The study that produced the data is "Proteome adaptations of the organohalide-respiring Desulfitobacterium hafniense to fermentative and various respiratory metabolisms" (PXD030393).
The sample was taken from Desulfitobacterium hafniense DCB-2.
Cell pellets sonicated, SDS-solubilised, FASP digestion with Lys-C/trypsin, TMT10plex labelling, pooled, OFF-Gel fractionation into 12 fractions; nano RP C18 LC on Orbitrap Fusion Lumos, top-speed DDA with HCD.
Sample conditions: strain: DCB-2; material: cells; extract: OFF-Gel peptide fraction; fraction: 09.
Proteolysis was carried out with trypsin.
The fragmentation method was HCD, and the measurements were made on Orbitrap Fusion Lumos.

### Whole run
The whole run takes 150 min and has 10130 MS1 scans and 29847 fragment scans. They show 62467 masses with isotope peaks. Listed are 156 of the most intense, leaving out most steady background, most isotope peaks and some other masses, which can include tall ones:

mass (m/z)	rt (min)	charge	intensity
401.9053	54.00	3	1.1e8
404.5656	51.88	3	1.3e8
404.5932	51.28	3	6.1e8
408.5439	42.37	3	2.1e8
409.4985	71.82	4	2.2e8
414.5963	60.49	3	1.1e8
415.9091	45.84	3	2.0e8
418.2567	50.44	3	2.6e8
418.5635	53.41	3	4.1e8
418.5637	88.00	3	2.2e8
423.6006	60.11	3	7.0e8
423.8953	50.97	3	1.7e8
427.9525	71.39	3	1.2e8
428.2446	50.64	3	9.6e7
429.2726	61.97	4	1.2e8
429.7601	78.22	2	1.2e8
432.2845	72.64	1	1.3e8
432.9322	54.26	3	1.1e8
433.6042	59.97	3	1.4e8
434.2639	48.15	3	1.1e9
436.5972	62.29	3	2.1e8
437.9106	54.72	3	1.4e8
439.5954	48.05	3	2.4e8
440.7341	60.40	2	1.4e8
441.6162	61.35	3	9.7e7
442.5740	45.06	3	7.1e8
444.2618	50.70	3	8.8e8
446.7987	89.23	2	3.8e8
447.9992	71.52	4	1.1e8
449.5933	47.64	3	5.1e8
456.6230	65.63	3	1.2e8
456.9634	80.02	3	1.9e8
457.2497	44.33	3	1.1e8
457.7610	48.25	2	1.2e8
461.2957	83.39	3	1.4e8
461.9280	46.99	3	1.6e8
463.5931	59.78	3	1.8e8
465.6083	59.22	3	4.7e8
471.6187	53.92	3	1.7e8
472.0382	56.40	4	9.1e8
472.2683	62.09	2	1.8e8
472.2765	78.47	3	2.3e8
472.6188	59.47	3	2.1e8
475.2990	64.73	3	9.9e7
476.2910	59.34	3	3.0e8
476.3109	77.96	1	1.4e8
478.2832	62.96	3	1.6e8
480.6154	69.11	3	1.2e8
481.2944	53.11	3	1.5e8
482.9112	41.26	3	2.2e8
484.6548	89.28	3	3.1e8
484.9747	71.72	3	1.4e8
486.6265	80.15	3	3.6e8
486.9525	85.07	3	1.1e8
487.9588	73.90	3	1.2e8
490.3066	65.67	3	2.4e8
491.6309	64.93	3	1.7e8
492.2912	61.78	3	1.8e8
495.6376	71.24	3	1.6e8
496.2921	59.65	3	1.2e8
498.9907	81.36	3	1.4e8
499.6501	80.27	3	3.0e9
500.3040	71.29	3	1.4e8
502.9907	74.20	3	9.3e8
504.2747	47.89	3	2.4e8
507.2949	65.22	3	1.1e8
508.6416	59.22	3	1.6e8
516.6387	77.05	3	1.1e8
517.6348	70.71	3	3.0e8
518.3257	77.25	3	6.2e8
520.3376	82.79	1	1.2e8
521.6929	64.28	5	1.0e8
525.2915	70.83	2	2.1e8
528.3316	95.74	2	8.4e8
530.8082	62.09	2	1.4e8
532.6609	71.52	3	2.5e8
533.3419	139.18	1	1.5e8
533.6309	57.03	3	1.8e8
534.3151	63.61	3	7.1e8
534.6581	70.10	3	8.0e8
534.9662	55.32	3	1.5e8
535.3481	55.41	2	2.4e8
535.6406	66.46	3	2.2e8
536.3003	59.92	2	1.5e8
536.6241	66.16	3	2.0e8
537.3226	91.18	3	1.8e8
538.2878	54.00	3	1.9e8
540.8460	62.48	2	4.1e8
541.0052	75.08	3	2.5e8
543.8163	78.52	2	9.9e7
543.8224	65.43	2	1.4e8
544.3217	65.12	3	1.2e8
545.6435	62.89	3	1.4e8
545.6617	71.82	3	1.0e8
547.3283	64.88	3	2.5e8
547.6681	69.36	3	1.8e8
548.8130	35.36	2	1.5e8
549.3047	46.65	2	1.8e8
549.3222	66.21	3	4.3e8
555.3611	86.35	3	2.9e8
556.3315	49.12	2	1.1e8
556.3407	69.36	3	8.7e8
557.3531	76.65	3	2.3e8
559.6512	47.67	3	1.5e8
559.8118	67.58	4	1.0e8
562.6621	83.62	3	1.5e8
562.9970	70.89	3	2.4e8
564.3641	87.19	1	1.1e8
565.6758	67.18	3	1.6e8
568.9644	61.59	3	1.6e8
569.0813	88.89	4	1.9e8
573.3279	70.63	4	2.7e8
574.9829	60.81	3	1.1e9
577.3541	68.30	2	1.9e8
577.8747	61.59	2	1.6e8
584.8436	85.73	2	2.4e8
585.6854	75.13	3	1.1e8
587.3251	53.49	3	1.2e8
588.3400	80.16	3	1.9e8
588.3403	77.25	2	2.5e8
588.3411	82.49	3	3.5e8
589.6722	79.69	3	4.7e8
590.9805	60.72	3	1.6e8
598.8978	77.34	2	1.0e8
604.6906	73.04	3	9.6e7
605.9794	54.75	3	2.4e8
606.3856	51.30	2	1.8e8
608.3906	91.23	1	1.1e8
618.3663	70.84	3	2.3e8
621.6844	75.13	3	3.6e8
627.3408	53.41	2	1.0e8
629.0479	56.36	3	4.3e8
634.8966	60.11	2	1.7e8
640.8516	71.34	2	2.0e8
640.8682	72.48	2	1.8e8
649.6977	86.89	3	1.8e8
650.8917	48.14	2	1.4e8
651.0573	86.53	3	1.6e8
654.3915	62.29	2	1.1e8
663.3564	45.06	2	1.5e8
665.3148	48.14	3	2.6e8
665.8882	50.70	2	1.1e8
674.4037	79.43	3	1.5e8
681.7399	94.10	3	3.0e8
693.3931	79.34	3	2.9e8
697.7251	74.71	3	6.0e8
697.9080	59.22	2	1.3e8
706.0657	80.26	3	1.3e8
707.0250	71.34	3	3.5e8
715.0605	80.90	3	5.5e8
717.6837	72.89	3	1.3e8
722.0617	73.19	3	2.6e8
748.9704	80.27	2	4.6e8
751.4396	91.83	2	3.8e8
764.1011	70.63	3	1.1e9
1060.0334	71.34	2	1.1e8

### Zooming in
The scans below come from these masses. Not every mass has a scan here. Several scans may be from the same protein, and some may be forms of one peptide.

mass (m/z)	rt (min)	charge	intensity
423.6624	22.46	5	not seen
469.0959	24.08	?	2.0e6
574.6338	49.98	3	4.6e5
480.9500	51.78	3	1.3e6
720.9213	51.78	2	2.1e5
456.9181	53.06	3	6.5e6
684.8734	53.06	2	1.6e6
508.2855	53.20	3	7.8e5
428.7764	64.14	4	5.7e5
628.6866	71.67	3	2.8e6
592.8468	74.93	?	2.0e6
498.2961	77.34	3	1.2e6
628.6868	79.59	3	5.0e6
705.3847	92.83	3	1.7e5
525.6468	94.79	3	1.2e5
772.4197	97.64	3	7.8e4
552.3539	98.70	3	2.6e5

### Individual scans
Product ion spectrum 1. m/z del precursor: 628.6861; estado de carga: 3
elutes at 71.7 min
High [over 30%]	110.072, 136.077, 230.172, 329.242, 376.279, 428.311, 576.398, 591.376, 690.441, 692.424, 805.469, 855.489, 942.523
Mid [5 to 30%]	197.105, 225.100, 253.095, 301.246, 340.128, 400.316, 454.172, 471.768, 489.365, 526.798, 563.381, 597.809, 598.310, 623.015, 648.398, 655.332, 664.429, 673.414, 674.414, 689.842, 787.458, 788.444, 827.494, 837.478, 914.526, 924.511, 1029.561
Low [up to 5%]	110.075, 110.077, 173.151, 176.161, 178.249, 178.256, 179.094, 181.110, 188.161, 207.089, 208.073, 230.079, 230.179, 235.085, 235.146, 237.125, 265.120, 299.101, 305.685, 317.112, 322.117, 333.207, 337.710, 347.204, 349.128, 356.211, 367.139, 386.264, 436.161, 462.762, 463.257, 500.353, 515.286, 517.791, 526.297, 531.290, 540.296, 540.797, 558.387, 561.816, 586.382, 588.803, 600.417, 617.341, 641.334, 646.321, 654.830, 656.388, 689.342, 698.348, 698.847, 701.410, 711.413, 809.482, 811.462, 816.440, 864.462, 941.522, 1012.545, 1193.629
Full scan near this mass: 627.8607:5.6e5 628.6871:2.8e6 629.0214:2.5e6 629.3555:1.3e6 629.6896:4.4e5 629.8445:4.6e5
Proposed peptide: (tmt)-VVYTYSHDNSIK(tmt) (confident)
Fragment assignments: imm. H at 110.072 | imm. Y at 136.077 | internal SH-CO at 197.105 | internal SH-H2O at 207.089 | internal SH at 225.100 | internal DN at 230.079 | cleaved tag at 230.172 | internal YT-CO at 237.125 | internal HD at 253.095 | internal YT at 265.120 | internal DNS-H2O at 299.101 | a_1 at 301.246 | internal DNS at 317.112 | internal SHD-H2O at 322.117 | b_1 at 329.242 | internal SHD at 340.128 | internal HDN at 367.139 | y_1 at 376.279 | a_2 at 400.316 | b_2 at 428.311 | internal SHDN at 454.172 | y_6-H2O^2+ at 462.762 | y_6-NH3^2+ at 463.257 | y_6^2+ at 471.768 | y_2 at 489.365 | y_7^2+ at 515.286 | b_7-H2O^2+ at 531.290 | b_7^2+ at 540.296 | b_7^2+ isotope at 540.797 | y_3-H2O at 558.387 | a_3 at 563.381 | y_3 at 576.398 | b_8-H2O^2+ at 588.803 | b_3 at 591.376 | b_8^2+ at 597.809 | b_8^2+ isotope at 598.310 | prec-NH3^3+ at 623.015 | b_9-NH3^2+ at 646.321 | b_9^2+ at 654.830 | b_9^2+ isotope at 655.332 | a_4 at 664.429 | y_4-NH3 at 673.414 | b_4-H2O at 674.414 | b_10-H2O^2+ at 689.342 | b_10-H2O^2+ isotope at 689.842 | y_4 at 690.441 | b_4 at 692.424 | b_10^2+ at 698.348 | b_10^2+ isotope at 698.847 | y_5-H2O at 787.458 | y_5-NH3 at 788.444 | y_5 at 805.469 | a_5 at 827.494 | b_5-H2O at 837.478 | b_5 at 855.489 | a_6 at 914.526 | b_6-H2O at 924.511 | b_6 at 942.523 | y_7-NH3 at 1012.545 | y_7 at 1029.561

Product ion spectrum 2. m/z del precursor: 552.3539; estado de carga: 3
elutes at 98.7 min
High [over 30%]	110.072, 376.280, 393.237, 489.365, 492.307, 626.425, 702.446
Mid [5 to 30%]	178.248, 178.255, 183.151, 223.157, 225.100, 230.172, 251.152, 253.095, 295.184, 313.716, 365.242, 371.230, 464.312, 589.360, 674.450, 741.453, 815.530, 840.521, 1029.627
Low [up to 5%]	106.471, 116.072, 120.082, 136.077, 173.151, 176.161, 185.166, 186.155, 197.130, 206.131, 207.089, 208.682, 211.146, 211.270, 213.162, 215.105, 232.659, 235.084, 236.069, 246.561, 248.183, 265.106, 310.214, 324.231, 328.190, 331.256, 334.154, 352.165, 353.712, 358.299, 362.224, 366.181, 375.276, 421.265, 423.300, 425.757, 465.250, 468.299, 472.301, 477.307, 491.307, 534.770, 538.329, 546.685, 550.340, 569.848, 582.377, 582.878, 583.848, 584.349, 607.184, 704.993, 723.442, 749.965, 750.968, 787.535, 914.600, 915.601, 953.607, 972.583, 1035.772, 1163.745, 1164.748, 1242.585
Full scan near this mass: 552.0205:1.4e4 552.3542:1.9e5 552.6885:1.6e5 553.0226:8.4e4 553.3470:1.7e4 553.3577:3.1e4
Proposed peptide: (tmt)-YVPILVDHLK(tmt) (confident)
Fragment assignments: imm. H at 110.072 | imm. Y at 136.077 | internal PI-CO at 183.151 | internal LV-CO at 185.166 | internal VP at 197.130 | internal PI at 211.146 | internal LV at 213.162 | internal VD at 215.105 | internal HL-CO at 223.157 | internal DH-CO at 225.100 | cleaved tag at 230.172 | internal HL at 251.152 | internal DH at 253.095 | internal VPI at 310.214 | y_3^2+ at 313.716 | internal PIL at 324.231 | internal LVD at 328.190 | internal VDH at 352.165 | y_4-H2O^2+ at 362.224 | a_1 at 365.242 | internal DHL at 366.181 | y_4^2+ at 371.230 | y_1 at 376.280 | b_1 at 393.237 | internal VPIL at 423.300 | a_2 at 464.312 | internal LVDH at 465.250 | y_6-H2O^2+ at 468.299 | y_6^2+ at 477.307 | y_2 at 489.365 | b_2 at 492.307 | internal PILVD at 538.329 | y_8^2+ at 582.377 | b_8^2+ at 583.848 | b_3 at 589.360 | y_3 at 626.425 | a_4 at 674.450 | b_4 at 702.446 | y_4-H2O at 723.442 | y_4 at 741.453 | a_5 at 787.535 | b_5 at 815.530 | y_5 at 840.521 | b_6 at 914.600 | b_6 isotope at 915.601 | y_6 at 953.607 | b_7 at 1029.627 | y_8 at 1163.745 | y_8 isotope at 1164.748

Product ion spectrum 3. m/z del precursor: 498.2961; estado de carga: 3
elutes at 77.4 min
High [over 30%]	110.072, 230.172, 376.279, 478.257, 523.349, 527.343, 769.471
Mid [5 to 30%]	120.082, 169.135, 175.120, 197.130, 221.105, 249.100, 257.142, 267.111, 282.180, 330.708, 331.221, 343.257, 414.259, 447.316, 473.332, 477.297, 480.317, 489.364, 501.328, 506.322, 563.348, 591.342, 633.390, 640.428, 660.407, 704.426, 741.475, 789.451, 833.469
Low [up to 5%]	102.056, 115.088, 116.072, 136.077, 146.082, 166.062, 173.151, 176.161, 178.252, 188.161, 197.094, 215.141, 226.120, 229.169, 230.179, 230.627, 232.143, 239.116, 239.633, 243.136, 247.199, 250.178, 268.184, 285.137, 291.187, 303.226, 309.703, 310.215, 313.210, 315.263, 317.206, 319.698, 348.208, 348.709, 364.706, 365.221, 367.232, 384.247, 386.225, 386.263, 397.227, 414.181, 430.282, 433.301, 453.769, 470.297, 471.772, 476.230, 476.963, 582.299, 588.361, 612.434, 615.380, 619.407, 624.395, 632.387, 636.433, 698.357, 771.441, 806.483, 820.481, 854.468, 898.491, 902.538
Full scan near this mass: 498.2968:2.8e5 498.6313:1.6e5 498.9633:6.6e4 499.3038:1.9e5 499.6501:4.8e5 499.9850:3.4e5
Proposed peptide: (tmt)-TM(ox)IIEHFK(tmt) (confident)
Fragment assignments: imm. E at 102.056 | imm. H at 110.072 | imm. F at 120.082 | internal IE-CO at 215.141 | cleaved tag at 230.172 | internal EH-CO at 239.116 | internal IE at 243.136 | internal EH-H2O at 249.100 | internal HF-CO at 257.142 | internal EH at 267.111 | internal HF at 285.137 | a_1 at 303.226 | y_3^2+ at 330.708 | b_1 at 331.221 | y_1 at 376.279 | y_4-H2O^2+ at 386.225 | internal EHF at 414.181 | b_2-CH4SO at 414.259 | prec-CH4SO^3+ at 476.963 | b_2 at 478.257 | y_2-NH3 at 506.322 | y_2 at 523.349 | b_3-CH4SO at 527.343 | a_3 at 563.348 | b_3 at 591.342 | b_4-CH4SO at 640.428 | y_3 at 660.407 | b_4 at 704.426 | b_5-CH4SO at 769.471 | y_4-H2O at 771.441 | y_4 at 789.451 | b_5 at 833.469 | y_5 at 902.538

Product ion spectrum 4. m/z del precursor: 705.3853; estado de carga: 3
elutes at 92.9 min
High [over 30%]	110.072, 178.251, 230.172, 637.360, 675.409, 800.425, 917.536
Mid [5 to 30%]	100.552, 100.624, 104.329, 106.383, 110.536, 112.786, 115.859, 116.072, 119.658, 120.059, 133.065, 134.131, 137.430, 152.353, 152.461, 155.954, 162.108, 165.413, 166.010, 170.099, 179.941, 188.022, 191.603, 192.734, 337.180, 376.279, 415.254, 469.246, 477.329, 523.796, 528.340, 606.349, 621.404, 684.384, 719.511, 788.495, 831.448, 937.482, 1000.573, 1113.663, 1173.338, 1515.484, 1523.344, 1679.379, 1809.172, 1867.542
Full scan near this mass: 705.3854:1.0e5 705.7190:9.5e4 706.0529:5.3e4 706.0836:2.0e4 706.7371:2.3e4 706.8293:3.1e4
Proposed peptide: (tmt)-NALFLEM(ox)IHYC(cam)TK(tmt) (confident)
Fragment assignments: imm. H at 110.072 | cleaved tag at 230.172 | y_1 at 376.279 | b_2 at 415.254 | y_5^2+ at 469.246 | y_2 at 477.329 | b_3 at 528.340 | y_3 at 637.360 | b_4 at 675.409 | b_5 at 788.495 | y_4 at 800.425 | b_6 at 917.536 | y_5 at 937.482 | b_7-CH4SO at 1000.573 | b_8-CH4SO at 1113.663

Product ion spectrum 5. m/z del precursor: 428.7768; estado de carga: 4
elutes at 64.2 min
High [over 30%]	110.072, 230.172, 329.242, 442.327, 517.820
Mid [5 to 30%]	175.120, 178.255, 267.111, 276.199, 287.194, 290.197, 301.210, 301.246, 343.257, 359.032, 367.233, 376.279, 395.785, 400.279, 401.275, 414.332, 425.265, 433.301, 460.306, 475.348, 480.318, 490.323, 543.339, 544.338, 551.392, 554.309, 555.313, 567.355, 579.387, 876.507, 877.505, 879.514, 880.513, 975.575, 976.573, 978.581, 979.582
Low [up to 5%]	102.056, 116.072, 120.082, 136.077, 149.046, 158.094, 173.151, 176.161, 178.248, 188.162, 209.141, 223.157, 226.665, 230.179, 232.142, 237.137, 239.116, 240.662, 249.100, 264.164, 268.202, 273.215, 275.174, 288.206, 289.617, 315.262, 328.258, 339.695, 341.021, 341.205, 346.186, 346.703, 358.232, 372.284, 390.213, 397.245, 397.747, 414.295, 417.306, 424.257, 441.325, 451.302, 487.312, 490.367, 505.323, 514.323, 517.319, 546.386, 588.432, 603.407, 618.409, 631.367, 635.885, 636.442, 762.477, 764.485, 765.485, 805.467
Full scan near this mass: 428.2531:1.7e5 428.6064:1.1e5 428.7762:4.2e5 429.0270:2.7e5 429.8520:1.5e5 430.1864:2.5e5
Proposed peptide: (tmt)-VIHVDEK(tmt)GK(tmt) (confident)
Fragment assignments: imm. E at 102.056 | imm. H at 110.072 | internal HV-CO at 209.141 | cleaved tag at 230.172 | internal HV at 237.137 | b_3^2+ at 290.197 | a_1 at 301.246 | b_1 at 329.242 | y_1 at 376.279 | y_3^2+ at 395.785 | b_5^2+ at 397.245 | a_2 at 414.332 | y_7^3+ at 424.257 | y_2 at 433.301 | b_2 at 442.327 | y_4-H2O^2+ at 451.302 | y_4^2+ at 460.306 | internal EK(tmt) at 487.312 | y_5^2+ at 517.820 | internal EK(tmt)G at 544.338 | a_3 at 551.392 | y_6^2+ at 567.355 | b_3 at 579.387 | y_7^2+ at 635.885

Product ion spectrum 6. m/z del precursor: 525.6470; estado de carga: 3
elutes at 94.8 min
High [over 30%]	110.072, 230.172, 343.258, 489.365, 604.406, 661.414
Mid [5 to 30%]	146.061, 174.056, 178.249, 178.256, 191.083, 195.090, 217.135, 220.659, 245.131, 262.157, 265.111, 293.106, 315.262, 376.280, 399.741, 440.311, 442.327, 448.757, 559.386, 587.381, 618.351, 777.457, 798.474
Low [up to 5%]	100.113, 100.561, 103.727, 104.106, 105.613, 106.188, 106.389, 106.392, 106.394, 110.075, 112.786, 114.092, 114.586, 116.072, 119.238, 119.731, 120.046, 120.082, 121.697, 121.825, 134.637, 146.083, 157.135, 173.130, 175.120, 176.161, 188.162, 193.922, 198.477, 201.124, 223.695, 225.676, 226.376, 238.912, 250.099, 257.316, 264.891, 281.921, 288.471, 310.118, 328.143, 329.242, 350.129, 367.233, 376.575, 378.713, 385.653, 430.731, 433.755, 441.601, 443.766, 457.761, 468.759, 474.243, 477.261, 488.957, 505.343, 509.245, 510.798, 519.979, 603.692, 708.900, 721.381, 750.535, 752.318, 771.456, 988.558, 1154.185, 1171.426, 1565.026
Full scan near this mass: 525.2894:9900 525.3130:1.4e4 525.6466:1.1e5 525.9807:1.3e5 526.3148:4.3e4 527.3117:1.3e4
Proposed peptide: (tmt)-LPFW(kyn)HGDLK(tmt) (probable)
Fragment assignments: imm. H at 110.072 | imm. F at 120.082 | internal HG at 195.090 | internal PF-CO at 217.135 | cleaved tag at 230.172 | internal PF at 245.131 | internal HGD at 310.118 | a_1 at 315.262 | internal W(kyn)H at 328.143 | b_1 at 343.258 | y_1 at 376.280 | y_5^2+ at 399.741 | b_2 at 440.311 | b_5-H2O^2+ at 448.757 | b_5^2+ at 457.761 | y_2 at 489.365 | a_3 at 559.386 | b_3 at 587.381 | y_4 at 661.414 | b_4 at 777.457 | y_5 at 798.474 | y_6 at 988.558

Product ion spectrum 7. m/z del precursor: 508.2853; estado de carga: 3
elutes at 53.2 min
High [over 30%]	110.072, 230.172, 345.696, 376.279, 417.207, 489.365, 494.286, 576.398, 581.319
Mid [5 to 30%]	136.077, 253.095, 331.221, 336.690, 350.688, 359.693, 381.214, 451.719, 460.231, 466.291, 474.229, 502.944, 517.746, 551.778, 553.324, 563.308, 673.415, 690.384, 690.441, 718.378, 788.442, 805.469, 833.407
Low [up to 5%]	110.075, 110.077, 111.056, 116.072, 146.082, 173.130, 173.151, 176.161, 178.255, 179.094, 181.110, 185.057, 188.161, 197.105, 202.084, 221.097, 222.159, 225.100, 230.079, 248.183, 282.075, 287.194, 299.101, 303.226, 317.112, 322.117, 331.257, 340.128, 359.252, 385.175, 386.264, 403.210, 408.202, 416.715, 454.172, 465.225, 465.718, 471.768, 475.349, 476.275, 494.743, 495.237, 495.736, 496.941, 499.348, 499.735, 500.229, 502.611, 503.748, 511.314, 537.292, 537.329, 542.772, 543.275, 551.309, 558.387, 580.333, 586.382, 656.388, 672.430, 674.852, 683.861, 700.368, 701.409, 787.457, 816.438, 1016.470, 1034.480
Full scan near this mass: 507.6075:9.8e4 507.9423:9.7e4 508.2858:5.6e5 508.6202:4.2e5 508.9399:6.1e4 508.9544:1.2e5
Against scan 1, this peptide measures about 361.20 Da lighter. Shared peaks include that scan's y_1, y_2, y_3, y_4, y_5 and y_6^2+. Moved by the same mass, divided by the ion's charge: that scan's b_4 to 331.221 (b_1 here), b_5 to 494.286 (b_2 here), b_6 to 581.319 (b_3 here), b_7^2+ to 359.693 (b_4^2+ here), b_8^2+ to 417.207 (b_5^2+ here).
Proposed peptide: (tmt)-TYSHDNSIK(tmt) (confident)
Fragment assignments: imm. H at 110.072 | imm. Y at 136.077 | internal SH-CO at 197.105 | internal NS at 202.084 | internal SH at 225.100 | internal DN at 230.079 | cleaved tag at 230.172 | internal HD at 253.095 | internal DNS-H2O at 299.101 | a_1 at 303.226 | internal DNS at 317.112 | internal SHD-H2O at 322.117 | b_1 at 331.221 | internal SHD at 340.128 | b_4-H2O^2+ at 350.688 | y_1-NH3 at 359.252 | b_4^2+ at 359.693 | y_1 at 376.279 | b_5-H2O^2+ at 408.202 | b_5^2+ at 417.207 | internal SHDN at 454.172 | b_6-H2O^2+ at 465.225 | b_6-NH3^2+ at 465.718 | a_2 at 466.291 | y_6^2+ at 471.768 | b_6^2+ at 474.229 | b_2-H2O at 476.275 | y_2 at 489.365 | b_2 at 494.286 | prec-NH3^3+ at 502.611 | b_7^2+ at 517.746 | a_3 at 553.324 | y_3-H2O at 558.387 | b_3-H2O at 563.308 | y_3 at 576.398 | b_3 at 581.319 | y_4-H2O at 672.430 | y_4-NH3 at 673.415 | a_4 at 690.384 | y_4 at 690.441 | b_4-H2O at 700.368 | b_4 at 718.378 | y_5-H2O at 787.457 | y_5-NH3 at 788.442 | y_5 at 805.469 | b_5 at 833.407 | b_7-H2O at 1016.470 | b_7 at 1034.480

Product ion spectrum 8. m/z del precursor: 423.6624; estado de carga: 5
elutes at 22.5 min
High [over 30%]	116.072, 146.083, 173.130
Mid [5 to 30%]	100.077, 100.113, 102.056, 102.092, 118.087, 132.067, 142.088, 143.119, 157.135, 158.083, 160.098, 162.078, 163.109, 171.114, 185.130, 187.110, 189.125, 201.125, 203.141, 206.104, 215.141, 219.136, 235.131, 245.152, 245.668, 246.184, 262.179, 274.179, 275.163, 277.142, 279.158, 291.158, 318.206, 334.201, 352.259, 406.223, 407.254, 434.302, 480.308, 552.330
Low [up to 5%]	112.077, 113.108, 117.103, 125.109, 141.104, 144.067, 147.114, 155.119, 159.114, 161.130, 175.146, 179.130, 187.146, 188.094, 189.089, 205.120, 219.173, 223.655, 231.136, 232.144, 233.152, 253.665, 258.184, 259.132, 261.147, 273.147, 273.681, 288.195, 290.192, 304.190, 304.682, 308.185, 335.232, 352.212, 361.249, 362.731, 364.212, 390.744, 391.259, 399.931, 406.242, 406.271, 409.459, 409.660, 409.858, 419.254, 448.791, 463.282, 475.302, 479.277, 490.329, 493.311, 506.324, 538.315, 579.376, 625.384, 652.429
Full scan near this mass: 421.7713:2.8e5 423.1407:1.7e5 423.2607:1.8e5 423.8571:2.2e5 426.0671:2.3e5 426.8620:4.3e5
Proposed peptide: unidentified

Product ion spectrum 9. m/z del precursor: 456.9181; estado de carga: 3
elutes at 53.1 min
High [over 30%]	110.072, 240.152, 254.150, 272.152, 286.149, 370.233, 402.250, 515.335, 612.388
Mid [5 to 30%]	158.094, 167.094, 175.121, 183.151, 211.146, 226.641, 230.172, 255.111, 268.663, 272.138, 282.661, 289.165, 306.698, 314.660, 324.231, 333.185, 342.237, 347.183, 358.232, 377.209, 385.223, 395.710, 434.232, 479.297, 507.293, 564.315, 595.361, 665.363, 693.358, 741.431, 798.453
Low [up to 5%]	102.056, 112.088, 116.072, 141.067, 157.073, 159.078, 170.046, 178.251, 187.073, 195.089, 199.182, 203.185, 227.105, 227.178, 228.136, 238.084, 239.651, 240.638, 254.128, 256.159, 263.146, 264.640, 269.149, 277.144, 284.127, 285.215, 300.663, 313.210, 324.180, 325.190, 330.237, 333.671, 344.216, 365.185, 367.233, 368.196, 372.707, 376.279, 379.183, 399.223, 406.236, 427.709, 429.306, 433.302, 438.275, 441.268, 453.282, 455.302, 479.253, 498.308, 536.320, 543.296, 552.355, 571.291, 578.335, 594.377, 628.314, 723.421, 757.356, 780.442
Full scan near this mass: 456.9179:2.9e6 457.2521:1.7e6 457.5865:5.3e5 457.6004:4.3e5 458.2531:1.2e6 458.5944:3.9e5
Proposed peptide: (tmt)-M(ox)GHGEPLLNR (confident)
Fragment assignments: imm. E at 102.056 | imm. H at 110.072 | imm. R-NH3 at 112.088 | y_1-NH3 at 158.094 | internal GE-CO at 159.078 | internal GH-CO at 167.094 | y_1 at 175.121 | internal PL-CO at 183.151 | internal GE at 187.073 | internal GH at 195.089 | internal LL-CO at 199.182 | internal PL at 211.146 | internal EP at 227.105 | internal LL at 227.178 | internal LN at 228.136 | cleaved tag at 230.172 | y_2-NH3 at 272.138 | b_3-H2O^2+ at 277.144 | internal GEP at 284.127 | b_3^2+ at 286.149 | y_2 at 289.165 | y_5^2+ at 306.698 | b_4^2+ at 314.660 | internal PLL at 324.231 | b_2-CH4SO at 370.233 | b_1 at 377.209 | b_5^2+ at 379.183 | y_3-NH3 at 385.223 | y_3 at 402.250 | a_2 at 406.236 | b_6^2+ at 427.709 | b_2 at 434.232 | internal PLLN at 438.275 | y_4-NH3 at 498.308 | b_3-CH4SO at 507.293 | y_4 at 515.335 | a_3 at 543.296 | b_4-CH4SO at 564.315 | b_3 at 571.291 | y_5-NH3 at 595.361 | y_5 at 612.388 | b_4 at 628.314 | b_5-CH4SO at 693.358 | y_6-H2O at 723.421 | y_6 at 741.431 | b_5 at 757.356 | y_7-H2O at 780.442 | y_7 at 798.453

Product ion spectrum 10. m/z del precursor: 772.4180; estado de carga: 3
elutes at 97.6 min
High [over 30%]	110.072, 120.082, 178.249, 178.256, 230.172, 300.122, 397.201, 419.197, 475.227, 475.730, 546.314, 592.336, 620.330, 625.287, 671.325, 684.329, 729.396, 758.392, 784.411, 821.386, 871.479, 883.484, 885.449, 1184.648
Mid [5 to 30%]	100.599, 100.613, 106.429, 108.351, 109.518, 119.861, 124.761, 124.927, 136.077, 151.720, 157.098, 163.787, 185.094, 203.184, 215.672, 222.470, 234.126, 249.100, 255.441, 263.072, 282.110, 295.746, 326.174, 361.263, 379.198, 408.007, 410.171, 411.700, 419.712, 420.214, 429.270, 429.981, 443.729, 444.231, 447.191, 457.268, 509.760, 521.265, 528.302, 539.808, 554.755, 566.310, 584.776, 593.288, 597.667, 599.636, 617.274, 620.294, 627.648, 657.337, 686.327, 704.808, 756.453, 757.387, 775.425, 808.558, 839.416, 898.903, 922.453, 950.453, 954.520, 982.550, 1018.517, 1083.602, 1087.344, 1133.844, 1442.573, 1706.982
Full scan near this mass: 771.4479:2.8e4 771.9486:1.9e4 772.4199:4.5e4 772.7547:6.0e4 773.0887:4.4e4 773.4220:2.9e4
Proposed peptide: (tmt)-TQSPIDM(ox)LTTVVIGNSHTR (confident)
Fragment assignments: imm. H at 110.072 | cleaved tag at 230.172 | internal PID at 326.174 | b_3-H2O at 528.302 | b_3 at 546.314 | y_6 at 671.325 | b_5 at 756.453 | y_7 at 784.411 | b_6 at 871.479 | y_8 at 883.484 | b_7-CH4SO at 954.520 | y_9 at 982.550 | b_7 at 1018.517 | y_10 at 1083.602 | y_11 at 1184.648

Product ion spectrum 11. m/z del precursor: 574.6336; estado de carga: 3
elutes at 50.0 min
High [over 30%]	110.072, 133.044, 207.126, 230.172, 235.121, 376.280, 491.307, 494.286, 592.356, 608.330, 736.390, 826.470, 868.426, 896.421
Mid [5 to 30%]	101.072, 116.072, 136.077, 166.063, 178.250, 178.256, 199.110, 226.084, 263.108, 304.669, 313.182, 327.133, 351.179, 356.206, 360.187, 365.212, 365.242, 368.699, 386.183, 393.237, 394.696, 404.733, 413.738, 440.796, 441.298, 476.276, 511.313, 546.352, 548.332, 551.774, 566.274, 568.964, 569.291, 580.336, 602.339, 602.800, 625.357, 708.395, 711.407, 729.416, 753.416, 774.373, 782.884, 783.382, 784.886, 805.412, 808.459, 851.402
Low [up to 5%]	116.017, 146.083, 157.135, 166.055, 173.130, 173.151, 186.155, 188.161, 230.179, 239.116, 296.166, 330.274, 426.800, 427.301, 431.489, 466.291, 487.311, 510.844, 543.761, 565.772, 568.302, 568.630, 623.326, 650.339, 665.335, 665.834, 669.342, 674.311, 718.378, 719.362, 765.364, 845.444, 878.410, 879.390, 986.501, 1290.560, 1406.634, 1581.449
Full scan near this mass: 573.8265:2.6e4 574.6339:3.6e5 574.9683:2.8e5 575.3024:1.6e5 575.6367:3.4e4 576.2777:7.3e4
Proposed peptide: (tmt)-YTNQC(cam)PHTDK(tmt) (confident)
Fragment assignments: imm. Q at 101.072 | imm. H at 110.072 | imm. C(cam) at 133.044 | imm. Y at 136.077 | internal PH-CO at 207.126 | cleaved tag at 230.172 | internal PH at 235.121 | internal HT at 239.116 | y_4-H2O^2+ at 356.206 | y_4^2+ at 365.212 | a_1 at 365.242 | y_1 at 376.280 | b_1 at 393.237 | y_5-H2O^2+ at 404.733 | y_5^2+ at 413.738 | a_2 at 466.291 | b_2-H2O at 476.276 | y_2 at 491.307 | b_2 at 494.286 | b_7^2+ at 565.772 | b_7^2+ isotope at 566.274 | prec-H2O^3+ at 568.630 | a_3 at 580.336 | y_3 at 592.356 | b_3 at 608.330 | y_9^2+ at 665.335 | y_9^2+ isotope at 665.834 | a_4 at 708.395 | y_4-H2O at 711.407 | b_4-H2O at 718.378 | b_4-NH3 at 719.362 | y_4 at 729.416 | b_4 at 736.390 | y_5-H2O at 808.459 | y_5 at 826.470 | a_5 at 868.426 | b_5-H2O at 878.410 | b_5-NH3 at 879.390 | b_5 at 896.421 | y_6 at 986.501

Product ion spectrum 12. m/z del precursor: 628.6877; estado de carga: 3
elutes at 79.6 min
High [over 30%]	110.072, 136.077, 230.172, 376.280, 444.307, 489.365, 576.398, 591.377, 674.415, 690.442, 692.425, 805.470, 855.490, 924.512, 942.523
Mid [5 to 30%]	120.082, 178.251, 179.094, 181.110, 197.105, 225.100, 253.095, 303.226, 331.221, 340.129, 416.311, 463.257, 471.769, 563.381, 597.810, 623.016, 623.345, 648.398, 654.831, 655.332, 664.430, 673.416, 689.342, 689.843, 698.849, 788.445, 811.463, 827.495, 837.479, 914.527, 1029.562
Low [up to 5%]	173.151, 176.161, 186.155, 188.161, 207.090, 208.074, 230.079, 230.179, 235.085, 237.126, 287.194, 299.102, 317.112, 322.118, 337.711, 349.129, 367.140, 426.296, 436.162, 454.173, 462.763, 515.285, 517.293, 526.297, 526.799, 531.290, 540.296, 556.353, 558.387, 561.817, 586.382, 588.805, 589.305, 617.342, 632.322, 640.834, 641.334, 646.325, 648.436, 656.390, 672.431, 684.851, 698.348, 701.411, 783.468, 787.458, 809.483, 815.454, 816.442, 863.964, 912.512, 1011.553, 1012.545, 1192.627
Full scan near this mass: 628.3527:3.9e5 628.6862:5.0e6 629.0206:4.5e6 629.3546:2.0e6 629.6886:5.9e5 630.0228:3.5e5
Against scan 7, the neutral mass is about 361.21 Da heavier. Shared peaks include that scan's b_1, y_1, y_2, y_3, y_4, y_5 and y_6^2+. Moved by the same mass, divided by the ion's charge: that scan's b_2 to 855.490 (b_5 here), b_3 to 942.523 (b_6 here), b_4^2+ to 540.296 (b_7^2+ here), b_5^2+ to 597.810 (b_8^2+ here), b_6^2+ to 654.831 (b_9^2+ here).
Proposed peptide: (tmt)-TIFTYSHDNSIK(tmt) (confident)
Fragment assignments: imm. H at 110.072 | imm. F at 120.082 | imm. Y at 136.077 | internal SH-CO at 197.105 | internal SH-H2O at 207.090 | internal SH at 225.100 | internal DN at 230.079 | cleaved tag at 230.172 | internal HD at 253.095 | internal DNS-H2O at 299.102 | a_1 at 303.226 | internal DNS at 317.112 | internal SHD-H2O at 322.118 | b_1 at 331.221 | internal SHD at 340.129 | internal HDN at 367.140 | y_1 at 376.280 | a_2 at 416.311 | b_2-H2O at 426.296 | b_2 at 444.307 | internal SHDN at 454.173 | y_6-H2O^2+ at 462.763 | y_6-NH3^2+ at 463.257 | y_6^2+ at 471.769 | y_2 at 489.365 | y_7^2+ at 515.285 | b_7-H2O^2+ at 531.290 | b_7^2+ at 540.296 | y_3-H2O at 558.387 | a_3 at 563.381 | y_3 at 576.398 | b_8-H2O^2+ at 588.805 | b_8-H2O^2+ isotope at 589.305 | b_3 at 591.377 | b_8^2+ at 597.810 | prec-NH3^3+ at 623.016 | prec-NH3^3+ isotope at 623.345 | b_9^2+ at 654.831 | a_4 at 664.430 | y_4-H2O at 672.431 | y_4-NH3 at 673.416 | b_4-H2O at 674.415 | b_10-H2O^2+ at 689.342 | b_10-H2O^2+ isotope at 689.843 | y_4 at 690.442 | b_4 at 692.425 | b_10^2+ at 698.348 | y_5-H2O at 787.458 | y_5-NH3 at 788.445 | y_5 at 805.470 | a_5 at 827.495 | b_5-H2O at 837.479 | b_5 at 855.490 | a_6 at 914.527 | b_6-H2O at 924.512 | b_6 at 942.523 | y_7-H2O at 1011.553 | y_7-NH3 at 1012.545 | y_7 at 1029.562 | y_8 at 1192.627

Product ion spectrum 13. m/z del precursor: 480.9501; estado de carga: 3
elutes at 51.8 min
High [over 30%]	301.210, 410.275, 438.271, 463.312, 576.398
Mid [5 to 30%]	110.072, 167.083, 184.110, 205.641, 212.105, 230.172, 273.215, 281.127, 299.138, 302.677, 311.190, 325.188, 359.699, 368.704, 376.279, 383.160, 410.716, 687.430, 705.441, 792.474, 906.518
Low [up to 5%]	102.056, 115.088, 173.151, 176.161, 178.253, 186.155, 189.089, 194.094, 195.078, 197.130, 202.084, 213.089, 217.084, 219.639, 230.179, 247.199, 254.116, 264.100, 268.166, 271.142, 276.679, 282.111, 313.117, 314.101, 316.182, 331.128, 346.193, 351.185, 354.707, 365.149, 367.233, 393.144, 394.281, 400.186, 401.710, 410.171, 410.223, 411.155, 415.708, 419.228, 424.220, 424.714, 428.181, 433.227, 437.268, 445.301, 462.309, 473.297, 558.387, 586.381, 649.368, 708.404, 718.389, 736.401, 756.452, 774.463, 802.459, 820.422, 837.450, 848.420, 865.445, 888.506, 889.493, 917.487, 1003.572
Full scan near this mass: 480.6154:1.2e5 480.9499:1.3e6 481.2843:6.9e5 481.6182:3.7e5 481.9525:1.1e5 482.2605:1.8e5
Proposed peptide: (tmt)-AHPNSELSK(tmt) (confident)
Fragment assignments: imm. E at 102.056 | imm. H at 110.072 | internal PN-CO at 184.110 | internal SE-CO at 189.089 | internal NS at 202.084 | internal PN at 212.105 | internal SE at 217.084 | b_2^2+ at 219.639 | cleaved tag at 230.172 | b_3^2+ at 268.166 | a_1 at 273.215 | internal PNS-H2O at 281.127 | internal PNS at 299.138 | b_1 at 301.210 | internal NSE-H2O at 313.117 | b_4-H2O^2+ at 316.182 | b_4^2+ at 325.188 | internal NSE at 331.128 | b_5-H2O^2+ at 359.699 | b_5^2+ at 368.704 | y_1 at 376.279 | a_2 at 410.275 | b_6-H2O^2+ at 424.220 | b_6-NH3^2+ at 424.714 | internal PNSE at 428.181 | b_6^2+ at 433.227 | b_2 at 438.271 | y_2-H2O at 445.301 | y_2 at 463.312 | y_3-H2O at 558.387 | y_3 at 576.398 | b_4 at 649.368 | y_4-H2O at 687.430 | y_4 at 705.441 | a_5 at 708.404 | b_5-H2O at 718.389 | b_5 at 736.401 | y_5-H2O at 774.463 | y_5 at 792.474 | a_6 at 837.450 | b_6-NH3 at 848.420 | b_6 at 865.445 | y_6-H2O at 888.506 | y_6-NH3 at 889.493 | y_6 at 906.518 | y_7 at 1003.572

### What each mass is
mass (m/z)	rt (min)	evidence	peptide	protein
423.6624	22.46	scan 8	unassigned	-
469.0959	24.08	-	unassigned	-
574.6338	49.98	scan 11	(tmt)-YTNQC(cam)PHTDK(tmt)	N-acetyltransferase domain-containing protein (B8FXZ2)
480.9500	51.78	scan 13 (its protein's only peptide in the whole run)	(tmt)-AHPNSELSK(tmt)	Transposase IS200-family protein (B8FRD3) (rests on one peptide)
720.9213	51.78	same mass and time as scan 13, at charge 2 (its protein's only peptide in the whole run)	(tmt)-AHPNSELSK(tmt)	Transposase IS200-family protein (B8FRD3) (rests on one peptide)
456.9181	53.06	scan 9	(tmt)-M(ox)GHGEPLLNR	Radical SAM domain protein (B8FTT8)
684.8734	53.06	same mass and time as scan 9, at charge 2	(tmt)-M(ox)GHGEPLLNR	Radical SAM domain protein (B8FTT8)
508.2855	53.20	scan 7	(tmt)-TYSHDNSIK(tmt)	Phosphonate ABC transporter, periplasmic phosphonate-binding protein (B8G174)
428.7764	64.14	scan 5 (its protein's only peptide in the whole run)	(tmt)-VIHVDEK(tmt)GK(tmt)	RNA binding S1 domain protein (B8FZC7) (rests on one peptide)
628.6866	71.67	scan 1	(tmt)-VVYTYSHDNSIK(tmt)	a variant or close relative of Phosphonate ABC transporter, periplasmic phosphonate-binding protein (B8G174)
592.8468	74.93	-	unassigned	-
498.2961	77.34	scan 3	(tmt)-TM(ox)IIEHFK(tmt)	DEAD/H associated domain protein (B8FP99)
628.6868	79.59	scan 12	(tmt)-TIFTYSHDNSIK(tmt)	Phosphonate ABC transporter, periplasmic phosphonate-binding protein (B8G174)
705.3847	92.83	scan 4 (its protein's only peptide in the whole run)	(tmt)-NALFLEM(ox)IHYC(cam)TK(tmt)	Transcriptional regulator, TetR family (B8FWM5) (rests on one peptide)
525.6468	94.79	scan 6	(tmt)-LPFW(kyn)HGDLK(tmt)	DEAD/H associated domain protein (B8FP99)
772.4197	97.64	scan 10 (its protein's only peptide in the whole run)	(tmt)-TQSPIDM(ox)LTTVVIGNSHTR	Precorrin-3B C17-methyltransferase (B8G238) (rests on one peptide)
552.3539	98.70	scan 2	(tmt)-YVPILVDHLK(tmt)	N-acetyltransferase domain-containing protein (B8FXZ2)

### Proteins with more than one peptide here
- Scans 1, 7 and 12: 3 peptides of Phosphonate ABC transporter, periplasmic phosphonate-binding protein (Dhaf_1232, B8G174) or of its close relatives.
- Scans 2 and 11: 2 peptides of N-acetyltransferase domain-containing protein (Dhaf_0028, B8FXZ2). These scans cover residues 178-197 of its 271 residues.
- Scans 3 and 6: 2 peptides of DEAD/H associated domain protein (Dhaf_1574, B8FP99). These scans cover residues 557-565 and 627-634 of its 1379 residues.